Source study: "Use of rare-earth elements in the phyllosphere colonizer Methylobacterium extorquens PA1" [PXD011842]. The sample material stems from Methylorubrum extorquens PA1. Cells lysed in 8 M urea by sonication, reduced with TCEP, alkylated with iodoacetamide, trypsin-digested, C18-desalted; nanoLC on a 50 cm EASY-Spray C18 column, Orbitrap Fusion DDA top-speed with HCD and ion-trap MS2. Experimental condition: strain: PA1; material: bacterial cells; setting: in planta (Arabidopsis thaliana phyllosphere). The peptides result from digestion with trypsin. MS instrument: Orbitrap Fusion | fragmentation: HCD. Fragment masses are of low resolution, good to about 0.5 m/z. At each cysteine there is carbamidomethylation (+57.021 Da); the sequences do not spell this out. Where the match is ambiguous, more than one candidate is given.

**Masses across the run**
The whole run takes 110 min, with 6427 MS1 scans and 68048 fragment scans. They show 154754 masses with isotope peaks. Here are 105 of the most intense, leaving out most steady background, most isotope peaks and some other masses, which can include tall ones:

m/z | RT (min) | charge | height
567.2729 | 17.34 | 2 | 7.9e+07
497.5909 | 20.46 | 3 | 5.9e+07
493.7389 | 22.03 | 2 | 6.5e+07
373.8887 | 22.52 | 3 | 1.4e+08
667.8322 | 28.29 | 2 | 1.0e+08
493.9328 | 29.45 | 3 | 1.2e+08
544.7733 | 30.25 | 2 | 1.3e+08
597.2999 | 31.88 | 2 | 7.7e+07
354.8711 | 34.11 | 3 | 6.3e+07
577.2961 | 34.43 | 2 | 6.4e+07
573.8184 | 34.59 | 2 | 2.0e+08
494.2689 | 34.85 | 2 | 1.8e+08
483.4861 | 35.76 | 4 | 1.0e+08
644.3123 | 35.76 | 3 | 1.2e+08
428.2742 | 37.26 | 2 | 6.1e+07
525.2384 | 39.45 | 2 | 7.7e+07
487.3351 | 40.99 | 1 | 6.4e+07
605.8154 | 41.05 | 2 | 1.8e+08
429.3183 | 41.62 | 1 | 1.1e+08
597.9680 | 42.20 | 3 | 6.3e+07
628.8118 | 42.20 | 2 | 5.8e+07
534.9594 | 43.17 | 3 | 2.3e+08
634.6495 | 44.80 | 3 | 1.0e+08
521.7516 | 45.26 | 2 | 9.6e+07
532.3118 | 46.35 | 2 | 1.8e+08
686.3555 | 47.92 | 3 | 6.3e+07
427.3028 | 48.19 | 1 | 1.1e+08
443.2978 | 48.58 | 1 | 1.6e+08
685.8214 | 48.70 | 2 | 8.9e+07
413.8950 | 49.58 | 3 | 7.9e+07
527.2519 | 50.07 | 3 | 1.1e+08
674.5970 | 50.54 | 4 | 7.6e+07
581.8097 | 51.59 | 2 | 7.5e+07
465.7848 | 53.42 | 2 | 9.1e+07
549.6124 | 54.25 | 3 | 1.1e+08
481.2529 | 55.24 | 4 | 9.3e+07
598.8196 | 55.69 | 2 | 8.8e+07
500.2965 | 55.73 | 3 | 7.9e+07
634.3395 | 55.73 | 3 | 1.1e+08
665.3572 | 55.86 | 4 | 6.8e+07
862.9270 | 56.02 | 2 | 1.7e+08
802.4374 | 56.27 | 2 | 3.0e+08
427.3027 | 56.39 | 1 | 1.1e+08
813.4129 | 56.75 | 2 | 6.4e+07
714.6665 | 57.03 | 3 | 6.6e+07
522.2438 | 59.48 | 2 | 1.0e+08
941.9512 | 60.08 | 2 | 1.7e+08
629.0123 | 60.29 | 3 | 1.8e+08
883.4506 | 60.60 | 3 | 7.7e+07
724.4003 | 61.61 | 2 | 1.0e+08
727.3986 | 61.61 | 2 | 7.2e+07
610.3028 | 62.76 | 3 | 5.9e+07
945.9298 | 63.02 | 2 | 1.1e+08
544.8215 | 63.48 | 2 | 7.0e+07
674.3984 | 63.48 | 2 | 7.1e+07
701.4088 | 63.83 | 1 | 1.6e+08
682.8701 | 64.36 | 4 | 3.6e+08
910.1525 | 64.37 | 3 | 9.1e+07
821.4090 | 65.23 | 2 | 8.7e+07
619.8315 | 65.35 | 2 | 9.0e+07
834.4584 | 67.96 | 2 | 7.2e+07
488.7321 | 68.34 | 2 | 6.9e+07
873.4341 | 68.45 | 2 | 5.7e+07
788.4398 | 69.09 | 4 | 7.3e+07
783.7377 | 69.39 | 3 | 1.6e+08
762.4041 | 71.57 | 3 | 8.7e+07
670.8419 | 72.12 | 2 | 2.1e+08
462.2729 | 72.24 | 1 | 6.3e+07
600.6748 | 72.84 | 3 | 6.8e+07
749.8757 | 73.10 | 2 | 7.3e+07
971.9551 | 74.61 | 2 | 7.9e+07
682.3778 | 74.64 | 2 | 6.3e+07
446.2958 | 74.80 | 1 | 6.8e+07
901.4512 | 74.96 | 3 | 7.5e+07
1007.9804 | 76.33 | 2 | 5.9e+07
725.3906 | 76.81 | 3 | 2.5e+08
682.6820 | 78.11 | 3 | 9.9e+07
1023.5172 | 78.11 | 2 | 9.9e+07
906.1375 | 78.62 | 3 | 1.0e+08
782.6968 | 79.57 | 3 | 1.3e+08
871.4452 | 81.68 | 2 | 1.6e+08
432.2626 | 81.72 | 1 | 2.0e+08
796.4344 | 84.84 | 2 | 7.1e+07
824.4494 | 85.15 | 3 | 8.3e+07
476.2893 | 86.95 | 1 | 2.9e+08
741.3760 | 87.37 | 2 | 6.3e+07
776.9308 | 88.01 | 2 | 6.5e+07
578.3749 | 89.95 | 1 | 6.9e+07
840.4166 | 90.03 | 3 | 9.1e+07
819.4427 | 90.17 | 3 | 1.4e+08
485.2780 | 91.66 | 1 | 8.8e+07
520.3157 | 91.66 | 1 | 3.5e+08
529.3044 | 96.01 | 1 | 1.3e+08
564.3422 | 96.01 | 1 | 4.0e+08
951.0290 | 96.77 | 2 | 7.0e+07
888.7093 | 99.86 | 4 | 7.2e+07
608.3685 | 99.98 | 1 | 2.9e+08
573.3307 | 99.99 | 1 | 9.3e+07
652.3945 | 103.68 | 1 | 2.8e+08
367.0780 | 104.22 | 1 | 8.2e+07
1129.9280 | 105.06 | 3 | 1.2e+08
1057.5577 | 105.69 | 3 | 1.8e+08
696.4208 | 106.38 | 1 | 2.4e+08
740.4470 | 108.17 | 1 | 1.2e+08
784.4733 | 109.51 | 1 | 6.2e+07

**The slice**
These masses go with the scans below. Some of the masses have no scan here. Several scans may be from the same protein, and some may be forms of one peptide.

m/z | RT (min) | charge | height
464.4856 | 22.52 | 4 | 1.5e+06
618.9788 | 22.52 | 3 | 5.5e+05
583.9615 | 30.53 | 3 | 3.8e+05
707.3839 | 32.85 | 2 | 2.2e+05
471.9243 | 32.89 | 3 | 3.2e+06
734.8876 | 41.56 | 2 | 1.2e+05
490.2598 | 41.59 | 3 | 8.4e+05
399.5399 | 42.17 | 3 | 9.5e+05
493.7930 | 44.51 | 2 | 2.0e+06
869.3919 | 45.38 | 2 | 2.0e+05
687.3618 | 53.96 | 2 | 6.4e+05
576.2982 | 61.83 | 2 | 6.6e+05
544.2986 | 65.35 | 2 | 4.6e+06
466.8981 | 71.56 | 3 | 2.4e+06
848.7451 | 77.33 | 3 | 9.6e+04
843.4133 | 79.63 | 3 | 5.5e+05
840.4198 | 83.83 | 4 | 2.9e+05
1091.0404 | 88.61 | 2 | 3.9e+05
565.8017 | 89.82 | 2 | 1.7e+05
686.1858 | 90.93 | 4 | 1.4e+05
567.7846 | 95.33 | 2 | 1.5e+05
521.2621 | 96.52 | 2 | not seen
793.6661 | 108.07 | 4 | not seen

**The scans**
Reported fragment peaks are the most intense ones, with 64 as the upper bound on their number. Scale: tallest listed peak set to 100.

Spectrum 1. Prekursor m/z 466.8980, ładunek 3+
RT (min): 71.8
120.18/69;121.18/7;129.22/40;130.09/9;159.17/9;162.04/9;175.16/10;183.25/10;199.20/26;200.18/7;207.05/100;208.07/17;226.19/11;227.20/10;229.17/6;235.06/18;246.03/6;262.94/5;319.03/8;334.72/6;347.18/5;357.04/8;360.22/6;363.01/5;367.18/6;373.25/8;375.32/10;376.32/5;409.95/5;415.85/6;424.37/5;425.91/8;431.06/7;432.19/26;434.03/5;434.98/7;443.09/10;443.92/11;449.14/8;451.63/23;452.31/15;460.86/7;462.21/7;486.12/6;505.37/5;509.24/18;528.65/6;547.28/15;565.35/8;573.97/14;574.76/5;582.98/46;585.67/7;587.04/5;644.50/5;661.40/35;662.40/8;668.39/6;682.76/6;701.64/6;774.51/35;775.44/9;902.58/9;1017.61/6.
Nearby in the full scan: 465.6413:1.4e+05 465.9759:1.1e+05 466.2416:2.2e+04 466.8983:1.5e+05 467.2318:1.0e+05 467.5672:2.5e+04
Interpretation: SFFDKLNDWAR (99%)
Protein: Aspartate--tRNA(Asp/Asn) ligase (aspS, B7KN33, Methylorubrum extorquens)
Assignments: 207.05 (a2), 120.18 (imm(F)), 582.98 (y9^2), 661.40 (y5), 774.51 (y6), 432.19 (y3), 451.63 (y7^2), 235.06 (b2), 509.24 (y8^2), 547.28 (y4), 573.97 (y9-18^2), 175.16 (y1), 902.58 (y7), 775.44 (y6 isotope), 159.17 (imm(W)), 662.40 (y5 isotope), 1017.61 (y8), 229.17 (y2-17)

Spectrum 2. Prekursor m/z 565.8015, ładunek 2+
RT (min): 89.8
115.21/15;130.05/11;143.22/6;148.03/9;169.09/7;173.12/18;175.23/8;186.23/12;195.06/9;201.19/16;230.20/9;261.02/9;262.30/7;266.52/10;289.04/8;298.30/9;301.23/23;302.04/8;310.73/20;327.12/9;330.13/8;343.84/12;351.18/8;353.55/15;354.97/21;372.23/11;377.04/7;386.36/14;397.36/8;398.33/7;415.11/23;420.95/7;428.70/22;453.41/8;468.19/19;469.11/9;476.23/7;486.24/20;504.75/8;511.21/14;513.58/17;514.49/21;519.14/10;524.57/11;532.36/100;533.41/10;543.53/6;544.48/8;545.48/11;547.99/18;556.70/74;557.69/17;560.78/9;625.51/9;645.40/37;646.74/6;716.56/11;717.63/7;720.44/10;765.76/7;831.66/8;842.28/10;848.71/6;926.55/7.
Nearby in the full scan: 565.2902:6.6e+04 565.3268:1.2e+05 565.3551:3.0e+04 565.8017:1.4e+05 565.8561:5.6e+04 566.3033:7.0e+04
Interpretation: [+43.0058]-AANDALPFLR (70%)
Protein: Universal stress protein (KEC54_19280, A0AAX3WAQ6, Methylorubrum extorquens), if the peptide is right
Assignments: 532.36 (y4), 556.70 (p-18^2), 645.40 (y5), 415.11 (b4), 486.24 (b5), 468.19 (b5-18), 115.21 (b1), 186.23 (b2), 716.56 (y6), 533.41 (y4 isotope), 831.66 (y7), 175.23 (y1), 169.09 (b2-17)

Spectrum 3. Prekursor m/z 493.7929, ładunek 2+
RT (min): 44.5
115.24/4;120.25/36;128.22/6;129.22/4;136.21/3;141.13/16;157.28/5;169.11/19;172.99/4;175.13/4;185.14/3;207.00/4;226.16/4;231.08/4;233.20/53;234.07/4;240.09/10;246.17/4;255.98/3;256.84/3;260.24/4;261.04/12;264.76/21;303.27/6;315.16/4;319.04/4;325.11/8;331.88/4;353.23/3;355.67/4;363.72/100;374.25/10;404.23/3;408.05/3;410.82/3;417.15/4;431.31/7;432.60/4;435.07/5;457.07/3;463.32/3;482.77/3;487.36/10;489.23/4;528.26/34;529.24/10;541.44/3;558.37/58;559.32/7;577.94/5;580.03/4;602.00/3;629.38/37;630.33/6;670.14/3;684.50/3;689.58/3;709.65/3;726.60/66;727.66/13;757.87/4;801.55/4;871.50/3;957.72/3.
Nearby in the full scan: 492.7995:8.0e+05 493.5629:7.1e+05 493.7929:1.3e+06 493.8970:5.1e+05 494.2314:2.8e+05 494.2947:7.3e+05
Interpretation: FIPAAIQAR (99%)
Protein: Aspartate--tRNA(Asp/Asn) ligase (aspS, B7KN33, Methylorubrum extorquens)
Assignments: 363.72 (y7^2), 726.60 (y7), 558.37 (y5), 233.20 (a2), 629.38 (y6), 727.66 (y7 isotope), 261.04 (b2), 374.25 (y3), 487.36 (y4), 559.32 (y5 isotope), 630.33 (y6 isotope), 175.13 (y1), 246.17 (y2)

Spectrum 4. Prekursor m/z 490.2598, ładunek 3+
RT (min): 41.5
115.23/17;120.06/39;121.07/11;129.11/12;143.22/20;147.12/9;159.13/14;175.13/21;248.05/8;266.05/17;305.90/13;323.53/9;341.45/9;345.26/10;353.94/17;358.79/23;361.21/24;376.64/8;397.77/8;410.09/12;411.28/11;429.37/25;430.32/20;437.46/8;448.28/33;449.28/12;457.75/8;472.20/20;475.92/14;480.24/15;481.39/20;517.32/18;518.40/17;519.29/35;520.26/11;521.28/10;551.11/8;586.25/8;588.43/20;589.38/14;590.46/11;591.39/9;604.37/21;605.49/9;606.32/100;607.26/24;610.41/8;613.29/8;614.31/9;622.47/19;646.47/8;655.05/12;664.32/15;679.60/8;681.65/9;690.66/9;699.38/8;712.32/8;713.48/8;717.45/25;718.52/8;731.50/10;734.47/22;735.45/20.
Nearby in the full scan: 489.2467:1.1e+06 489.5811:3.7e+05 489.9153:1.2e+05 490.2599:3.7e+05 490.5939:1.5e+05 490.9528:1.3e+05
Interpretation: AAGAHLTLQSASWR (99%)
Protein: Universal stress protein (KEC54_19280, A0AAX3WAQ6, Methylorubrum extorquens)
Assignments: 606.32 (y5), 519.29 (y4), 448.28 (y3), 717.45 (b8-18 or y6-17), 607.26 (y5 isotope), 361.21 (y2), 734.47 (y6), 604.37 (b7-18), 175.13 (y1), 475.92 (b10^2), 159.13 (imm(W)), 449.28 (y3 isotope), 520.26 (y4 isotope), 605.49 (b7-18 isotope), 699.38 (y13^2)

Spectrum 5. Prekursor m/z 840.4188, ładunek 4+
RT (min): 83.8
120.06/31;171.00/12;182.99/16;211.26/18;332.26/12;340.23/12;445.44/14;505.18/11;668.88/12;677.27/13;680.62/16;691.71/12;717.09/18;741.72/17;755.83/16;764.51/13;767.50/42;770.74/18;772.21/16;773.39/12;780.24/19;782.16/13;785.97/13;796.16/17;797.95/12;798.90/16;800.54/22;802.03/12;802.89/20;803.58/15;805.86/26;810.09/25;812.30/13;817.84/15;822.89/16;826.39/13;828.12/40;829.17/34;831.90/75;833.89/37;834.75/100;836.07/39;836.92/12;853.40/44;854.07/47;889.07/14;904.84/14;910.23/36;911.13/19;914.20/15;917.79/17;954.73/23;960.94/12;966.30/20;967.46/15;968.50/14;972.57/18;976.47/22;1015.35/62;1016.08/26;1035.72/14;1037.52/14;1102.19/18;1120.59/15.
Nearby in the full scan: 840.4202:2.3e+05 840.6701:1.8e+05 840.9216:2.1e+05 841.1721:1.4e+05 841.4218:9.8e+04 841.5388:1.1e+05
Interpretation: MREGGFFEFQTPILTASSPEGARDYLVPSR (90%)
Protein: Aspartate--tRNA(Asp/Asn) ligase (aspS, B7KN33, Methylorubrum extorquens)
Assignments: 1015.35 (y19^2), 853.40 (y16^2), 767.50 (y14^2), 836.07 (p-18^4), 910.23 (y17^2), 120.06 (imm(F)), 802.89 (y15^2), 680.62 (y12^2), 677.27 (y19^3)

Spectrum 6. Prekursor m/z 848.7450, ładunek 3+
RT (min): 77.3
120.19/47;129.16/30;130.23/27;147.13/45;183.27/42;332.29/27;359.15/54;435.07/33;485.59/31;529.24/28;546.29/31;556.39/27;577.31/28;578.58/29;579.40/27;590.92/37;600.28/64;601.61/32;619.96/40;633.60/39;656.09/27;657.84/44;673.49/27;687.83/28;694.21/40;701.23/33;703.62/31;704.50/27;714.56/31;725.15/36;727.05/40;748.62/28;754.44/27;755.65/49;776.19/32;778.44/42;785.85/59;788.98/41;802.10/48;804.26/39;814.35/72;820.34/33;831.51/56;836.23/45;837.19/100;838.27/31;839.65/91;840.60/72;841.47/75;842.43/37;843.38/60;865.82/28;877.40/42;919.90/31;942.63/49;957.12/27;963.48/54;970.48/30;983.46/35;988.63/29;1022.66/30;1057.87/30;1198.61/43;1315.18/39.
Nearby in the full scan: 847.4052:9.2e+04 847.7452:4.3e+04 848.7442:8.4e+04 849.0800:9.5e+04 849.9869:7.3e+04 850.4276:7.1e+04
Interpretation: M[+15.9949]REGGFFEFQTPILTASSPEGAR (90%)
Protein: Aspartate--tRNA(Asp/Asn) ligase (aspS, B7KN33, Methylorubrum extorquens)
Assignments: 841.47 (b7), 600.28 (y12^2), 120.19 (imm(F)), 1198.61 (y12), 694.21 (b6), 842.43 (b7 isotope), 714.56 (y14^2), 970.48 (b8), 988.63 (y10), 529.24 (y5), 673.49 (b11^2)

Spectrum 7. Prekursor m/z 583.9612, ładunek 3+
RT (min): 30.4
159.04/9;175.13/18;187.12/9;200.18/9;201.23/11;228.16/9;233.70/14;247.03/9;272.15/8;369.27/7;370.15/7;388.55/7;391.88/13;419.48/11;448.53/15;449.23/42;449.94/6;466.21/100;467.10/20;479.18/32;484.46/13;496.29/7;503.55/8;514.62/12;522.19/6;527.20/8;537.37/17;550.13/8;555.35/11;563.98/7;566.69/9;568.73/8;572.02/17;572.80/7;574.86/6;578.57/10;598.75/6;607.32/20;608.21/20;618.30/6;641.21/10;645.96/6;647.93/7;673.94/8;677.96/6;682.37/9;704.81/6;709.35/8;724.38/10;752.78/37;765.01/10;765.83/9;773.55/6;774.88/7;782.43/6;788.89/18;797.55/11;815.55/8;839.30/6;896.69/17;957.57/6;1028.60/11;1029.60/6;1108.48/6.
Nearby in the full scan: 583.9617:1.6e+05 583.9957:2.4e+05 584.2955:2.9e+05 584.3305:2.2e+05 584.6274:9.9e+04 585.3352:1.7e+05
Interpretation: MDPVRSEAAANAAPPPR (99%)
Protein: PRC-barrel domain-containing protein (KEC54_18105, A0AAX3WA66, Methylorubrum extorquens)
Assignments: 466.21 (y4), 449.23 (y4-17), 752.78 (y15^2), 479.18 (b9^2), 467.10 (y4 isotope), 608.21 (y6), 607.32 (b12^2), 175.13 (y1), 572.02 (b11^2), 537.37 (y5), 233.70 (y4^2), 514.62 (b10^2), 1028.60 (b10), 247.03 (b2), 682.37 (b14-18^2), 272.15 (y2), 815.55 (b7), 369.27 (y3), 1029.60 (b10 isotope), 957.57 (b9)

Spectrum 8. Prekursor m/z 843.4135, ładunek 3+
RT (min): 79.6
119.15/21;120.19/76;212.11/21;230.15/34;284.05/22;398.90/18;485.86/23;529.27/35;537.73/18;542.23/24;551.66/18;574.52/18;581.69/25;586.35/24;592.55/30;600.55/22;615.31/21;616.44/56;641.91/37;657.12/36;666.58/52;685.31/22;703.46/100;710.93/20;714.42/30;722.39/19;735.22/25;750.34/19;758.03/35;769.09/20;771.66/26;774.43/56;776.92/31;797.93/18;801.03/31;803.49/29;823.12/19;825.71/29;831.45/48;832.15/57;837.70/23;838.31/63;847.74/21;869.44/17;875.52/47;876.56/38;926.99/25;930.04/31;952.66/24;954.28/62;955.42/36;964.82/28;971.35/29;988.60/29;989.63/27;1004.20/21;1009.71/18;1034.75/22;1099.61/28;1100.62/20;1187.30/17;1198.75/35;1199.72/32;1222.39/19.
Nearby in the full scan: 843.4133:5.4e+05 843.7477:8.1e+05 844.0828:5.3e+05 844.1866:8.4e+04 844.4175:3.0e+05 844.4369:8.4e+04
Against scan 6, this peptide measures about 15.99 Da lighter. The peaks in common include scan 6's y5, y10 and y12.
Interpretation: MREGGFFEFQTPILTASSPEGAR (99%)
Protein: Aspartate--tRNA(Asp/Asn) ligase (aspS, B7KN33, Methylorubrum extorquens)
Assignments: 703.46 (y7), 120.19 (imm(F)), 616.44 (y6), 774.43 (y8), 875.52 (y9), 657.12 (b11-18^2), 1198.75 (y12), 529.27 (y5), 1199.72 (y12 isotope), 714.42 (y14^2 or b12^2), 988.60 (y10), 837.70 (p-18^3), 615.31 (b10^2), 551.66 (y11^2 or b9^2)

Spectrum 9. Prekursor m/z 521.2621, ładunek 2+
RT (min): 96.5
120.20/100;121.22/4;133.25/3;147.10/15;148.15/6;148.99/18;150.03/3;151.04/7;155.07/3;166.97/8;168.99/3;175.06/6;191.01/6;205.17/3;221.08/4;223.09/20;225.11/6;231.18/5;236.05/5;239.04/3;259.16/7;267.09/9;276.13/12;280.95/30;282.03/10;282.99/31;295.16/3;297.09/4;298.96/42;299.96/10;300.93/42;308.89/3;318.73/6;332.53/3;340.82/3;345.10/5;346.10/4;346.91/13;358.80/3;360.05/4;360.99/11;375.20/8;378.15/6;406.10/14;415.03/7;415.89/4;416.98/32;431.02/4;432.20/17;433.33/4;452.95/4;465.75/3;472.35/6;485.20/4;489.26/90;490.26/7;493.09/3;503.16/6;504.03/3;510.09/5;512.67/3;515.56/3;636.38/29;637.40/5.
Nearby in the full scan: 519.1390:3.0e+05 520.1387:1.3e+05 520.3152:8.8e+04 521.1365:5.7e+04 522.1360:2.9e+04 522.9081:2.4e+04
Interpretation: [-17.0265]-QFFFGGVTR (99%)
Protein: Universal stress protein (KEC54_19280, A0AAX3WAQ6, Methylorubrum extorquens)
Assignments: 120.20 (imm(F)), 489.26 (y5), 636.38 (y6), 432.20 (y4), 406.10 (b3), 276.13 (y2), 375.20 (y3), 490.26 (y5 isotope), 175.06 (y1), 378.15 (a3), 637.40 (y6 isotope), 231.18 (a2), 433.33 (y4 isotope)

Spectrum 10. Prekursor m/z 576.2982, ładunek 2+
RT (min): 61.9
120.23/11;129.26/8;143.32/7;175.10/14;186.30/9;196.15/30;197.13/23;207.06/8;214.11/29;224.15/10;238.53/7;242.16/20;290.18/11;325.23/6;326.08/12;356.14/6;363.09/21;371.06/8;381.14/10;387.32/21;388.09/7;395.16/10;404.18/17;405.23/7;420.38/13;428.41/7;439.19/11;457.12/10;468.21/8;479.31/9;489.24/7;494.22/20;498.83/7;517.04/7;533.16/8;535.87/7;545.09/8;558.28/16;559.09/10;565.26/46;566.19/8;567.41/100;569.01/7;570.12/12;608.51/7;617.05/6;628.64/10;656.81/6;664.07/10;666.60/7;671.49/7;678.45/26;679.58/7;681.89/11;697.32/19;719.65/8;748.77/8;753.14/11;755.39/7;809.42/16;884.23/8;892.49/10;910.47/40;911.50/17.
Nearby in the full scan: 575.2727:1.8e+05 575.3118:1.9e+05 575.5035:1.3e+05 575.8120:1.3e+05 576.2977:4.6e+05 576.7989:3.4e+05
Interpretation: QLTMIAGFDR (99%)
Protein: Aspartate--tRNA(Asp/Asn) ligase (aspS, B7KN33, Methylorubrum extorquens)
Assignments: 567.41 (p-18^2), 565.26 (y5), 910.47 (y8), 214.11 (a2), 678.45 (y6), 242.16 (b2), 494.22 (y4), 697.32 (b7-18), 911.50 (y8 isotope), 809.42 (y7), 175.10 (y1), 290.18 (y2), 120.23 (imm(F)), 892.49 (y8-18), 224.15 (b2-18), 566.19 (y5 isotope), 679.58 (y6 isotope), 325.23 (b3-18)

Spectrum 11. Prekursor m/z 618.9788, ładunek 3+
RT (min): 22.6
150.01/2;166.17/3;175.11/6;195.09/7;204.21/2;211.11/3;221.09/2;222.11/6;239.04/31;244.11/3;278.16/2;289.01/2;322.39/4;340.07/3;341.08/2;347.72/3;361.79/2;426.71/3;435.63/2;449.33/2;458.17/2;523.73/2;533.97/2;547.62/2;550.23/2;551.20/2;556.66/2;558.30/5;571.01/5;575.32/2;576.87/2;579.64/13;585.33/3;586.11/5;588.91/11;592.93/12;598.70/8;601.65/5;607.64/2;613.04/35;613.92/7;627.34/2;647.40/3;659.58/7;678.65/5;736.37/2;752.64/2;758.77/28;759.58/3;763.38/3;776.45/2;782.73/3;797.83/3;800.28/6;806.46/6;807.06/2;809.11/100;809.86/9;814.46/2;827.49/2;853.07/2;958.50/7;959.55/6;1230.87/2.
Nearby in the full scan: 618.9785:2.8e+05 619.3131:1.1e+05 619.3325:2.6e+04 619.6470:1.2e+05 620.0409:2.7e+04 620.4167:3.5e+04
Interpretation: THTCGAIRPSDVGQTVR (90%)
Protein: Aspartate--tRNA(Asp/Asn) ligase (aspS, B7KN33, Methylorubrum extorquens)
Assignments: 809.11 (y15^2), 613.04 (p-18^3), 239.04 (b2), 758.77 (y14^2), 579.64 (y16-18^3 or y16-17^3), 598.70 (b11^2), 659.58 (y6), 958.50 (y9), 175.11 (y1), 959.55 (y9 isotope), 678.65 (y13^2), 211.11 (a2), 340.07 (b3), 449.33 (b8^2)

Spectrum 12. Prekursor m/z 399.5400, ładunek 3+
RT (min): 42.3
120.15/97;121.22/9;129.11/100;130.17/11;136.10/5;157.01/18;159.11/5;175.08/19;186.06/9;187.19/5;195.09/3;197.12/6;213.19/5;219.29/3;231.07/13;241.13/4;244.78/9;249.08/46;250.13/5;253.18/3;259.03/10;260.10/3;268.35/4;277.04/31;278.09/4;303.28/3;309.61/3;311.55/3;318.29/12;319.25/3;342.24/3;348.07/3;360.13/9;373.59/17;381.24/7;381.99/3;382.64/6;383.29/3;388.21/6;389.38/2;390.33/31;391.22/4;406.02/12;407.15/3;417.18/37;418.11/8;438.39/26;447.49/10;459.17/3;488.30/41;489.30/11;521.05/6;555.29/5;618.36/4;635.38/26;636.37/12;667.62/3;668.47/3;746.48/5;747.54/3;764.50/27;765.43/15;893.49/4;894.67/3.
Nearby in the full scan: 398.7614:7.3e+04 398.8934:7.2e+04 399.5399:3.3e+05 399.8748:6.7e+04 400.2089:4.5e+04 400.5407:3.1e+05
Interpretation: GVFEEFAGGKR (99%)
Protein: Aspartate--tRNA(Asp/Asn) ligase (aspS, B7KN33, Methylorubrum extorquens)
Assignments: 129.11 (a2), 120.15 (imm(F)), 488.30 (y5), 417.18 (y4), 390.33 (b7^2), 764.50 (y7), 635.38 (y6), 175.08 (y1), 157.01 (b2), 765.43 (y7 isotope), 636.37 (y6 isotope), 318.29 (y6^2), 489.30 (y5 isotope), 447.49 (y8^2 or b9^2), 360.13 (y3), 244.78 (y5^2), 418.11 (y4 isotope), 382.64 (y7^2), 893.49 (y8), 303.28 (y2)

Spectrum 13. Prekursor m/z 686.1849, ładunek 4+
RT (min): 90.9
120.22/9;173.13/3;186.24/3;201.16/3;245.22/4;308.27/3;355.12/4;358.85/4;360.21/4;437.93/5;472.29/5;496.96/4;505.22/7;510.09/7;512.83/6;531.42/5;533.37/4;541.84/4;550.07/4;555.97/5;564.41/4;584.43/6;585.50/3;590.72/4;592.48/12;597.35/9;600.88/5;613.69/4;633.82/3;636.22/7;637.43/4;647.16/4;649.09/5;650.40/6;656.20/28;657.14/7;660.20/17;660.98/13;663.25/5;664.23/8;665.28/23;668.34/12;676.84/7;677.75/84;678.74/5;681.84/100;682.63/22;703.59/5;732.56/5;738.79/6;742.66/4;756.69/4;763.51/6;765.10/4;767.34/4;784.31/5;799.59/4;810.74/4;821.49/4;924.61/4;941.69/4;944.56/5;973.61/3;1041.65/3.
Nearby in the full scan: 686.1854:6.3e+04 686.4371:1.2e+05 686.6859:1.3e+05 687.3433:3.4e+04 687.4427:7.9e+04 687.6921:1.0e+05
Interpretation: no peptide assigned

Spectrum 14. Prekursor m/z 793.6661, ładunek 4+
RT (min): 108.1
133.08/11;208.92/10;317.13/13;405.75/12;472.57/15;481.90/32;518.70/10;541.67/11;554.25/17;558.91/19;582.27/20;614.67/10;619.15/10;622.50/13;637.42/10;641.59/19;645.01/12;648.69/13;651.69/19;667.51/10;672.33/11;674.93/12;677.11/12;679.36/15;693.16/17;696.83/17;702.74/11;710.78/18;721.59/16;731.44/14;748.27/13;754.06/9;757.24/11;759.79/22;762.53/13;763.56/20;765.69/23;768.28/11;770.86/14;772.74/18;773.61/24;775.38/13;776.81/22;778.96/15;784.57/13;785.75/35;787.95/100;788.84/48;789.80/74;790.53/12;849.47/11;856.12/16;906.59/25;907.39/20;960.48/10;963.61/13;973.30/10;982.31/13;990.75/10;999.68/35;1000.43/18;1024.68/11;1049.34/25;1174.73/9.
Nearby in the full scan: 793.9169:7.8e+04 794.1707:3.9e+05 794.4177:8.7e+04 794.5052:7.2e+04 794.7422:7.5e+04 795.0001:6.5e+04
Interpretation: LHDLAILDALVWTCDLDREAIETTLFK (90%)
Protein: Universal stress protein (KEC54_19280, A0AAX3WAQ6, Methylorubrum extorquens)
Assignments: 999.68 (y16^2), 481.90 (b9^2), 906.59 (y15^2), 1049.34 (y17^2), 856.12 (y14^2), 731.44 (b13^2), 1174.73 (b11)

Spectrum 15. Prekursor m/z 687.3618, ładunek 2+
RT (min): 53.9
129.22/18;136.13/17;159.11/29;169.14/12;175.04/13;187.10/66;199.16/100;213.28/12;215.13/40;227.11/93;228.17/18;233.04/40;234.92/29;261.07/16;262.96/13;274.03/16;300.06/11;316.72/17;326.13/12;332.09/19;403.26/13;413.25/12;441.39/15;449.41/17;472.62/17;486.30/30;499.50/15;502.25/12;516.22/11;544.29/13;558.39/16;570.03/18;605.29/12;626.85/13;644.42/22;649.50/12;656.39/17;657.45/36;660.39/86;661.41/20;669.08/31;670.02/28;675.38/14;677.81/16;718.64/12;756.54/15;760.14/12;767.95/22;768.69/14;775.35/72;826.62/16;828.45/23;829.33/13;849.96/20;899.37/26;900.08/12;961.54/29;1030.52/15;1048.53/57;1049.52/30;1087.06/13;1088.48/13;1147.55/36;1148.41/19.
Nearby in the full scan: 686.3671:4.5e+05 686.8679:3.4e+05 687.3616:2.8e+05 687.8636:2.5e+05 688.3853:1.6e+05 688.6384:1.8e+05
Interpretation: IIVSWDGSAQAAR (99%)
Protein: Universal stress protein (KEC54_19280, A0AAX3WAQ6, Methylorubrum extorquens)
Assignments: 199.16 (a2), 227.11 (b2), 660.39 (y7), 775.35 (y8), 1048.53 (y10), 1147.55 (y11), 1049.52 (y10 isotope), 961.54 (y9), 159.11 (imm(W)), 661.41 (y7 isotope), 1148.41 (y11 isotope), 1030.52 (y10-18), 175.04 (y1), 413.25 (b4), 326.13 (b3), 516.22 (y5)

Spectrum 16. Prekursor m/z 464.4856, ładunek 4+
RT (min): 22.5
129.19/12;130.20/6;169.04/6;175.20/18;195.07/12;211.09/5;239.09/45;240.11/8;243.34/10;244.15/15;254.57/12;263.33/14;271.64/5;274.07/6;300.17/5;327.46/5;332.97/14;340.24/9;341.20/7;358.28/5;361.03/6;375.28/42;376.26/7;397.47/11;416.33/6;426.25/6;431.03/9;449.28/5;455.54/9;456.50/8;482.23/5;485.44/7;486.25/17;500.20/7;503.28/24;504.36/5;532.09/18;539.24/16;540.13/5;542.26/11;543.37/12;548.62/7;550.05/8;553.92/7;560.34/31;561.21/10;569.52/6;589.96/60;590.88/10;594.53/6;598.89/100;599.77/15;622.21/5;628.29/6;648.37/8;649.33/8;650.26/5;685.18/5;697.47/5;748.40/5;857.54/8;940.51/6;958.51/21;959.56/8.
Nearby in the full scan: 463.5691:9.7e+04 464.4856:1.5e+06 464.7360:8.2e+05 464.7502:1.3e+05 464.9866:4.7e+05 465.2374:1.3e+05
Same neutral mass as scan 11, at another charge and at about the same time. Shared peaks include scan 11's b2, b3, b8^2, b11^2, y1 and y9.
Interpretation: THTCGAIRPSDVGQTVR (99%)
Protein: Aspartate--tRNA(Asp/Asn) ligase (aspS, B7KN33, Methylorubrum extorquens)
Assignments: 598.89 (b11^2), 589.96 (b11-18^2), 239.09 (b2), 375.28 (y3), 560.34 (y5), 503.28 (y4), 958.51 (y9), 175.20 (y1), 486.25 (y4-17), 539.24 (b5-18), 543.37 (y5-17), 542.26 (y5-18), 561.21 (y5 isotope), 340.24 (b3), 648.37 (b12^2), 959.56 (y9 isotope), 376.26 (y3 isotope), 500.20 (b4), 628.29 (b6), 940.51 (y9-18), 274.07 (y2), 504.36 (y4 isotope), 211.09 (a2), 358.28 (y3-17), 449.28 (b8^2), 482.23 (b4-18), 540.13 (b5-18 isotope)

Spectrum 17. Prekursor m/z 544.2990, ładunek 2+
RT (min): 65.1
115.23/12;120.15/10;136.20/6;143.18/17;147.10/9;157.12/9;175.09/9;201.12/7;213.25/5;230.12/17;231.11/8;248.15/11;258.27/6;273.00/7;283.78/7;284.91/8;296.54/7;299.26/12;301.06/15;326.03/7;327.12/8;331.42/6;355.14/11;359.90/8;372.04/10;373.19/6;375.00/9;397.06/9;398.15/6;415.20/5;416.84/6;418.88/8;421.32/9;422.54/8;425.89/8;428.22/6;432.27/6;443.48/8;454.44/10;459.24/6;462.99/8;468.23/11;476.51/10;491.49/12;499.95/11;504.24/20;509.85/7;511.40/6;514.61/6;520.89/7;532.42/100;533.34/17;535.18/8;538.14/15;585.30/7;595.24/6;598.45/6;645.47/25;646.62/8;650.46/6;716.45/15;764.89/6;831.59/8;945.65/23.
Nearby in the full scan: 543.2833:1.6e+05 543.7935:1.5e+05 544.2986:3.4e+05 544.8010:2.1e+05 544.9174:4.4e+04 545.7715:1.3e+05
Interpretation: AANDALPFLR (99%)
Protein: Universal stress protein (KEC54_19280, A0AAX3WAQ6, Methylorubrum extorquens)
Assignments: 532.42 (y4), 645.47 (y5), 945.65 (y8), 533.34 (y4 isotope), 143.18 (b2), 716.45 (y6), 115.23 (a2), 355.14 (b4-17), 120.15 (imm(F)), 157.12 (y1-18), 175.09 (y1), 646.62 (y5 isotope), 831.59 (y7)

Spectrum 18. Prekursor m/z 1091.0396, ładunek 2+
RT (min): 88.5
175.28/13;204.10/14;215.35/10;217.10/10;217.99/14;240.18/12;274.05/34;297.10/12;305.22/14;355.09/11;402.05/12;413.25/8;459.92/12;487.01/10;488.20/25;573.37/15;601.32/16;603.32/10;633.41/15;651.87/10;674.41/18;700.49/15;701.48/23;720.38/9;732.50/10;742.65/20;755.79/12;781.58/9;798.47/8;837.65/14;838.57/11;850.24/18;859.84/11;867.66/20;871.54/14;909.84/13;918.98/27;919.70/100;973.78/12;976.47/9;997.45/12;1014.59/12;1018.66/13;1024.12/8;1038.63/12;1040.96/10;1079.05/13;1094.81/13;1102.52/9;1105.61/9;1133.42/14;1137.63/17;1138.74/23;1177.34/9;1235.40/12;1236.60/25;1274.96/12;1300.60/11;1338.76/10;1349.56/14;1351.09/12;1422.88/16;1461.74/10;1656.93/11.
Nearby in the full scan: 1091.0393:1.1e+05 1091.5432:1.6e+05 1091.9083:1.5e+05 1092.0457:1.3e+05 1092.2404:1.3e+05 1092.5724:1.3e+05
Interpretation: SEGAPGLGYIVFEEEGGALTGK (90%)
Protein: Aspartate--tRNA(Asp/Asn) ligase (aspS, B7KN33, Methylorubrum extorquens)
Assignments: 274.05 (b3), 918.98 (y18^2), 1236.60 (y12), 1137.63 (y11), 204.10 (y2), 305.22 (y3), 1349.56 (y13), 732.50 (y8), 603.32 (y7), 217.10 (b2)

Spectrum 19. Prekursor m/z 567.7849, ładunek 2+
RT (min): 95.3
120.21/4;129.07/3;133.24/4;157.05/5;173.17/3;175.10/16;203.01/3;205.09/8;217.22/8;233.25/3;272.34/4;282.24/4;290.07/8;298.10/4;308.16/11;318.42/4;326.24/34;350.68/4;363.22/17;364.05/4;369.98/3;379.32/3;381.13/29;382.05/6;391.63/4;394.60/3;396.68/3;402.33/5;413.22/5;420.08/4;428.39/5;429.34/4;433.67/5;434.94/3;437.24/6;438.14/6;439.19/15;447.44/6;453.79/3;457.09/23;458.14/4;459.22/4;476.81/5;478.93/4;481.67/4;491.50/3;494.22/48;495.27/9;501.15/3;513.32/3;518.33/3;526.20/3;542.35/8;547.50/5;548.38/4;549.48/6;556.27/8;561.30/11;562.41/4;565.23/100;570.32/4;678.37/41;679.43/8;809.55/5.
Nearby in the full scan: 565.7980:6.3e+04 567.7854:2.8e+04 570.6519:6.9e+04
Relative to scan 10, this peptide measures about 17.03 Da lighter. The peaks in common include that scan's y1, y2, y4, y5 and y6.
Interpretation: [-17.0265]-QLTMIAGFDR (99%)
Protein: Aspartate--tRNA(Asp/Asn) ligase (aspS, B7KN33, Methylorubrum extorquens)
Assignments: 565.23 (y5), 494.22 (y4), 678.37 (y6), 326.24 (b3), 457.09 (b4), 175.10 (y1), 439.19 (b4-18), 308.16 (b3-18), 495.27 (y4 isotope), 679.43 (y6 isotope), 542.35 (a5), 290.07 (y2), 437.24 (y3), 157.05 (y1-18), 570.32 (b5), 458.14 (b4 isotope), 298.10 (a3), 120.21 (imm(F))

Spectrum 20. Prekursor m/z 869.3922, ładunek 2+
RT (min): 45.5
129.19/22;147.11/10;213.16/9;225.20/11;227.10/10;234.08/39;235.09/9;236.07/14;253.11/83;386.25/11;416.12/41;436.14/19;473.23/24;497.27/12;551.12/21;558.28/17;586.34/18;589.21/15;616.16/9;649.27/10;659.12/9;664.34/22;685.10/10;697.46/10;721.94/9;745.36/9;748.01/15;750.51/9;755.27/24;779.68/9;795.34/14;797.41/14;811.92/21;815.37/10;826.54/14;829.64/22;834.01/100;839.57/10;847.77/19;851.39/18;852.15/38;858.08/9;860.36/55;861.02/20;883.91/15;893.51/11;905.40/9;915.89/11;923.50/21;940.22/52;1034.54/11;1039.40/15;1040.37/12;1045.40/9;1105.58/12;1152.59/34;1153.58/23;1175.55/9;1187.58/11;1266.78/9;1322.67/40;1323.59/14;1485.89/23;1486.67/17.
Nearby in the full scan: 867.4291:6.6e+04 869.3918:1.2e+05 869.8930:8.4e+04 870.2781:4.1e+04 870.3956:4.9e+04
Interpretation: DHYGLTQCVIDSDSK (99%)
Protein: Aspartate--tRNA(Asp/Asn) ligase (aspS, B7KN33, Methylorubrum extorquens)
Assignments: 253.11 (b2), 860.36 (p-18^2), 416.12 (b3), 1322.67 (y12), 234.08 (y2), 1152.59 (y10), 473.23 (b4), 1153.58 (y10 isotope), 129.19 (y1-18), 664.34 (y6), 551.12 (y5), 923.50 (y8), 811.92 (y14^2), 436.14 (y4), 586.34 (b5), 558.28 (a5), 1323.59 (y12 isotope), 797.41 (b7-18), 225.20 (a2), 1187.58 (b10), 147.11 (y1), 815.37 (b7), 745.36 (y7-18), 905.40 (y8-18)

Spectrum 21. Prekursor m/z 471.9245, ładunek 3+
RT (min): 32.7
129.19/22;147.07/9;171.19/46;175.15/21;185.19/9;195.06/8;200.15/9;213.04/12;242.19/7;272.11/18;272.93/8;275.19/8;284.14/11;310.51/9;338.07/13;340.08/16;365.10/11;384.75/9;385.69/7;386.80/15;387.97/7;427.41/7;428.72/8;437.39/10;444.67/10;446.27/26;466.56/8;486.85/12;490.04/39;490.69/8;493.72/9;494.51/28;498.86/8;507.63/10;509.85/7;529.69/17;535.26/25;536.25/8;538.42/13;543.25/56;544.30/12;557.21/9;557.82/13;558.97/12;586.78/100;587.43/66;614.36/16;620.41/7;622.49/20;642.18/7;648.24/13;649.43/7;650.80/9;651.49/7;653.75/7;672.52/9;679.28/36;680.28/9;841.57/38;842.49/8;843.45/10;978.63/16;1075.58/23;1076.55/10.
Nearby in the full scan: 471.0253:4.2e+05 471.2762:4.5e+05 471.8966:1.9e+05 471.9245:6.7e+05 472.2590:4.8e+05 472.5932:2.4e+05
Interpretation: LGAPPHGGIAPGVDR (99%)
Protein: Aspartate--tRNA(Asp/Asn) ligase (aspS, B7KN33, Methylorubrum extorquens)
Assignments: 586.78 (y12^2), 543.25 (y5), 171.19 (b2), 490.04 (y10^2), 841.57 (y9), 446.27 (y4), 1075.58 (y11), 175.15 (y1), 622.49 (y13^2), 272.11 (y2-18 or y5^2), 978.63 (y10), 614.36 (y6), 538.42 (y11^2), 544.30 (y5 isotope), 1076.55 (y11 isotope), 650.80 (y14^2), 842.49 (y9 isotope), 242.19 (b3), 620.41 (b14^2), 427.41 (b10-18^2)

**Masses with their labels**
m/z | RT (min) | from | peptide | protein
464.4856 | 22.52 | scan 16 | THTCGAIRPSDVGQTVR | aspS
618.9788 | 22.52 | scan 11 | THTCGAIRPSDVGQTVR | aspS
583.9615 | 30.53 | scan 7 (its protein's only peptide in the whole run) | MDPVRSEAAANAAPPPR | PRC-barrel domain-containing protein (A0AAX3WA66) (rests on one peptide)
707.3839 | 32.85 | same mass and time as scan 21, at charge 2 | LGAPPHGGIAPGVDR | aspS
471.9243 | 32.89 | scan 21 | LGAPPHGGIAPGVDR | aspS
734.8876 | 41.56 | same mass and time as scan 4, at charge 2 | AAGAHLTLQSASWR | Universal stress protein (A0AAX3WAQ6)
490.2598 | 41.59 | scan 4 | AAGAHLTLQSASWR | Universal stress protein (A0AAX3WAQ6)
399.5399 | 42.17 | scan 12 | GVFEEFAGGKR | aspS
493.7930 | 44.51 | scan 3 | FIPAAIQAR | aspS
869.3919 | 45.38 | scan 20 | DHYGLTQCVIDSDSK | aspS
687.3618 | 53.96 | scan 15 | IIVSWDGSAQAAR | Universal stress protein (A0AAX3WAQ6)
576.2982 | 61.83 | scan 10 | QLTMIAGFDR | aspS
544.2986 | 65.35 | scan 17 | AANDALPFLR | Universal stress protein (A0AAX3WAQ6)
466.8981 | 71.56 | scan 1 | SFFDKLNDWAR | aspS
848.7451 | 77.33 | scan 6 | M[+15.9949]REGGFFEFQTPILTASSPEGAR | aspS
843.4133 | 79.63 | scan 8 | MREGGFFEFQTPILTASSPEGAR | aspS
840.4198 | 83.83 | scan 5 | MREGGFFEFQTPILTASSPEGARDYLVPSR | aspS
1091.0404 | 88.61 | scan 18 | SEGAPGLGYIVFEEEGGALTGK | aspS
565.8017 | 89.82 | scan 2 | [+43.0058]-AANDALPFLR (uncertain) | Universal stress protein (A0AAX3WAQ6), if the peptide is right
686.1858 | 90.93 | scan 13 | unlabelled | -
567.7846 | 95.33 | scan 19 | [-17.0265]-QLTMIAGFDR | aspS
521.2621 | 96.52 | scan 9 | [-17.0265]-QFFFGGVTR | Universal stress protein (A0AAX3WAQ6)
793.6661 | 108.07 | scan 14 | LHDLAILDALVWTCDLDREAIETTLFK | Universal stress protein (A0AAX3WAQ6)

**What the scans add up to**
- Scans 1, 3, 5, 6, 8, 10, 11, 12, 16, 18, 19, 20 and 21: 10 peptides of Aspartate--tRNA(Asp/Asn) ligase (aspS, B7KN33, Methylorubrum extorquens). These scans cover residues 6-22, 43-57, 156-185, 203-212, 259-269, 340-372, 378-386 and 537-551 of its 604 residues.
- Scans 4, 9, 14, 15 and 17: 5 peptides of Universal stress protein (KEC54_19280, A0AAX3WAQ6, Methylorubrum extorquens). These scans cover residues 41-54, 121-147, 167-189 and 264-272 of its 286 residues. Scan 2 may belong here too.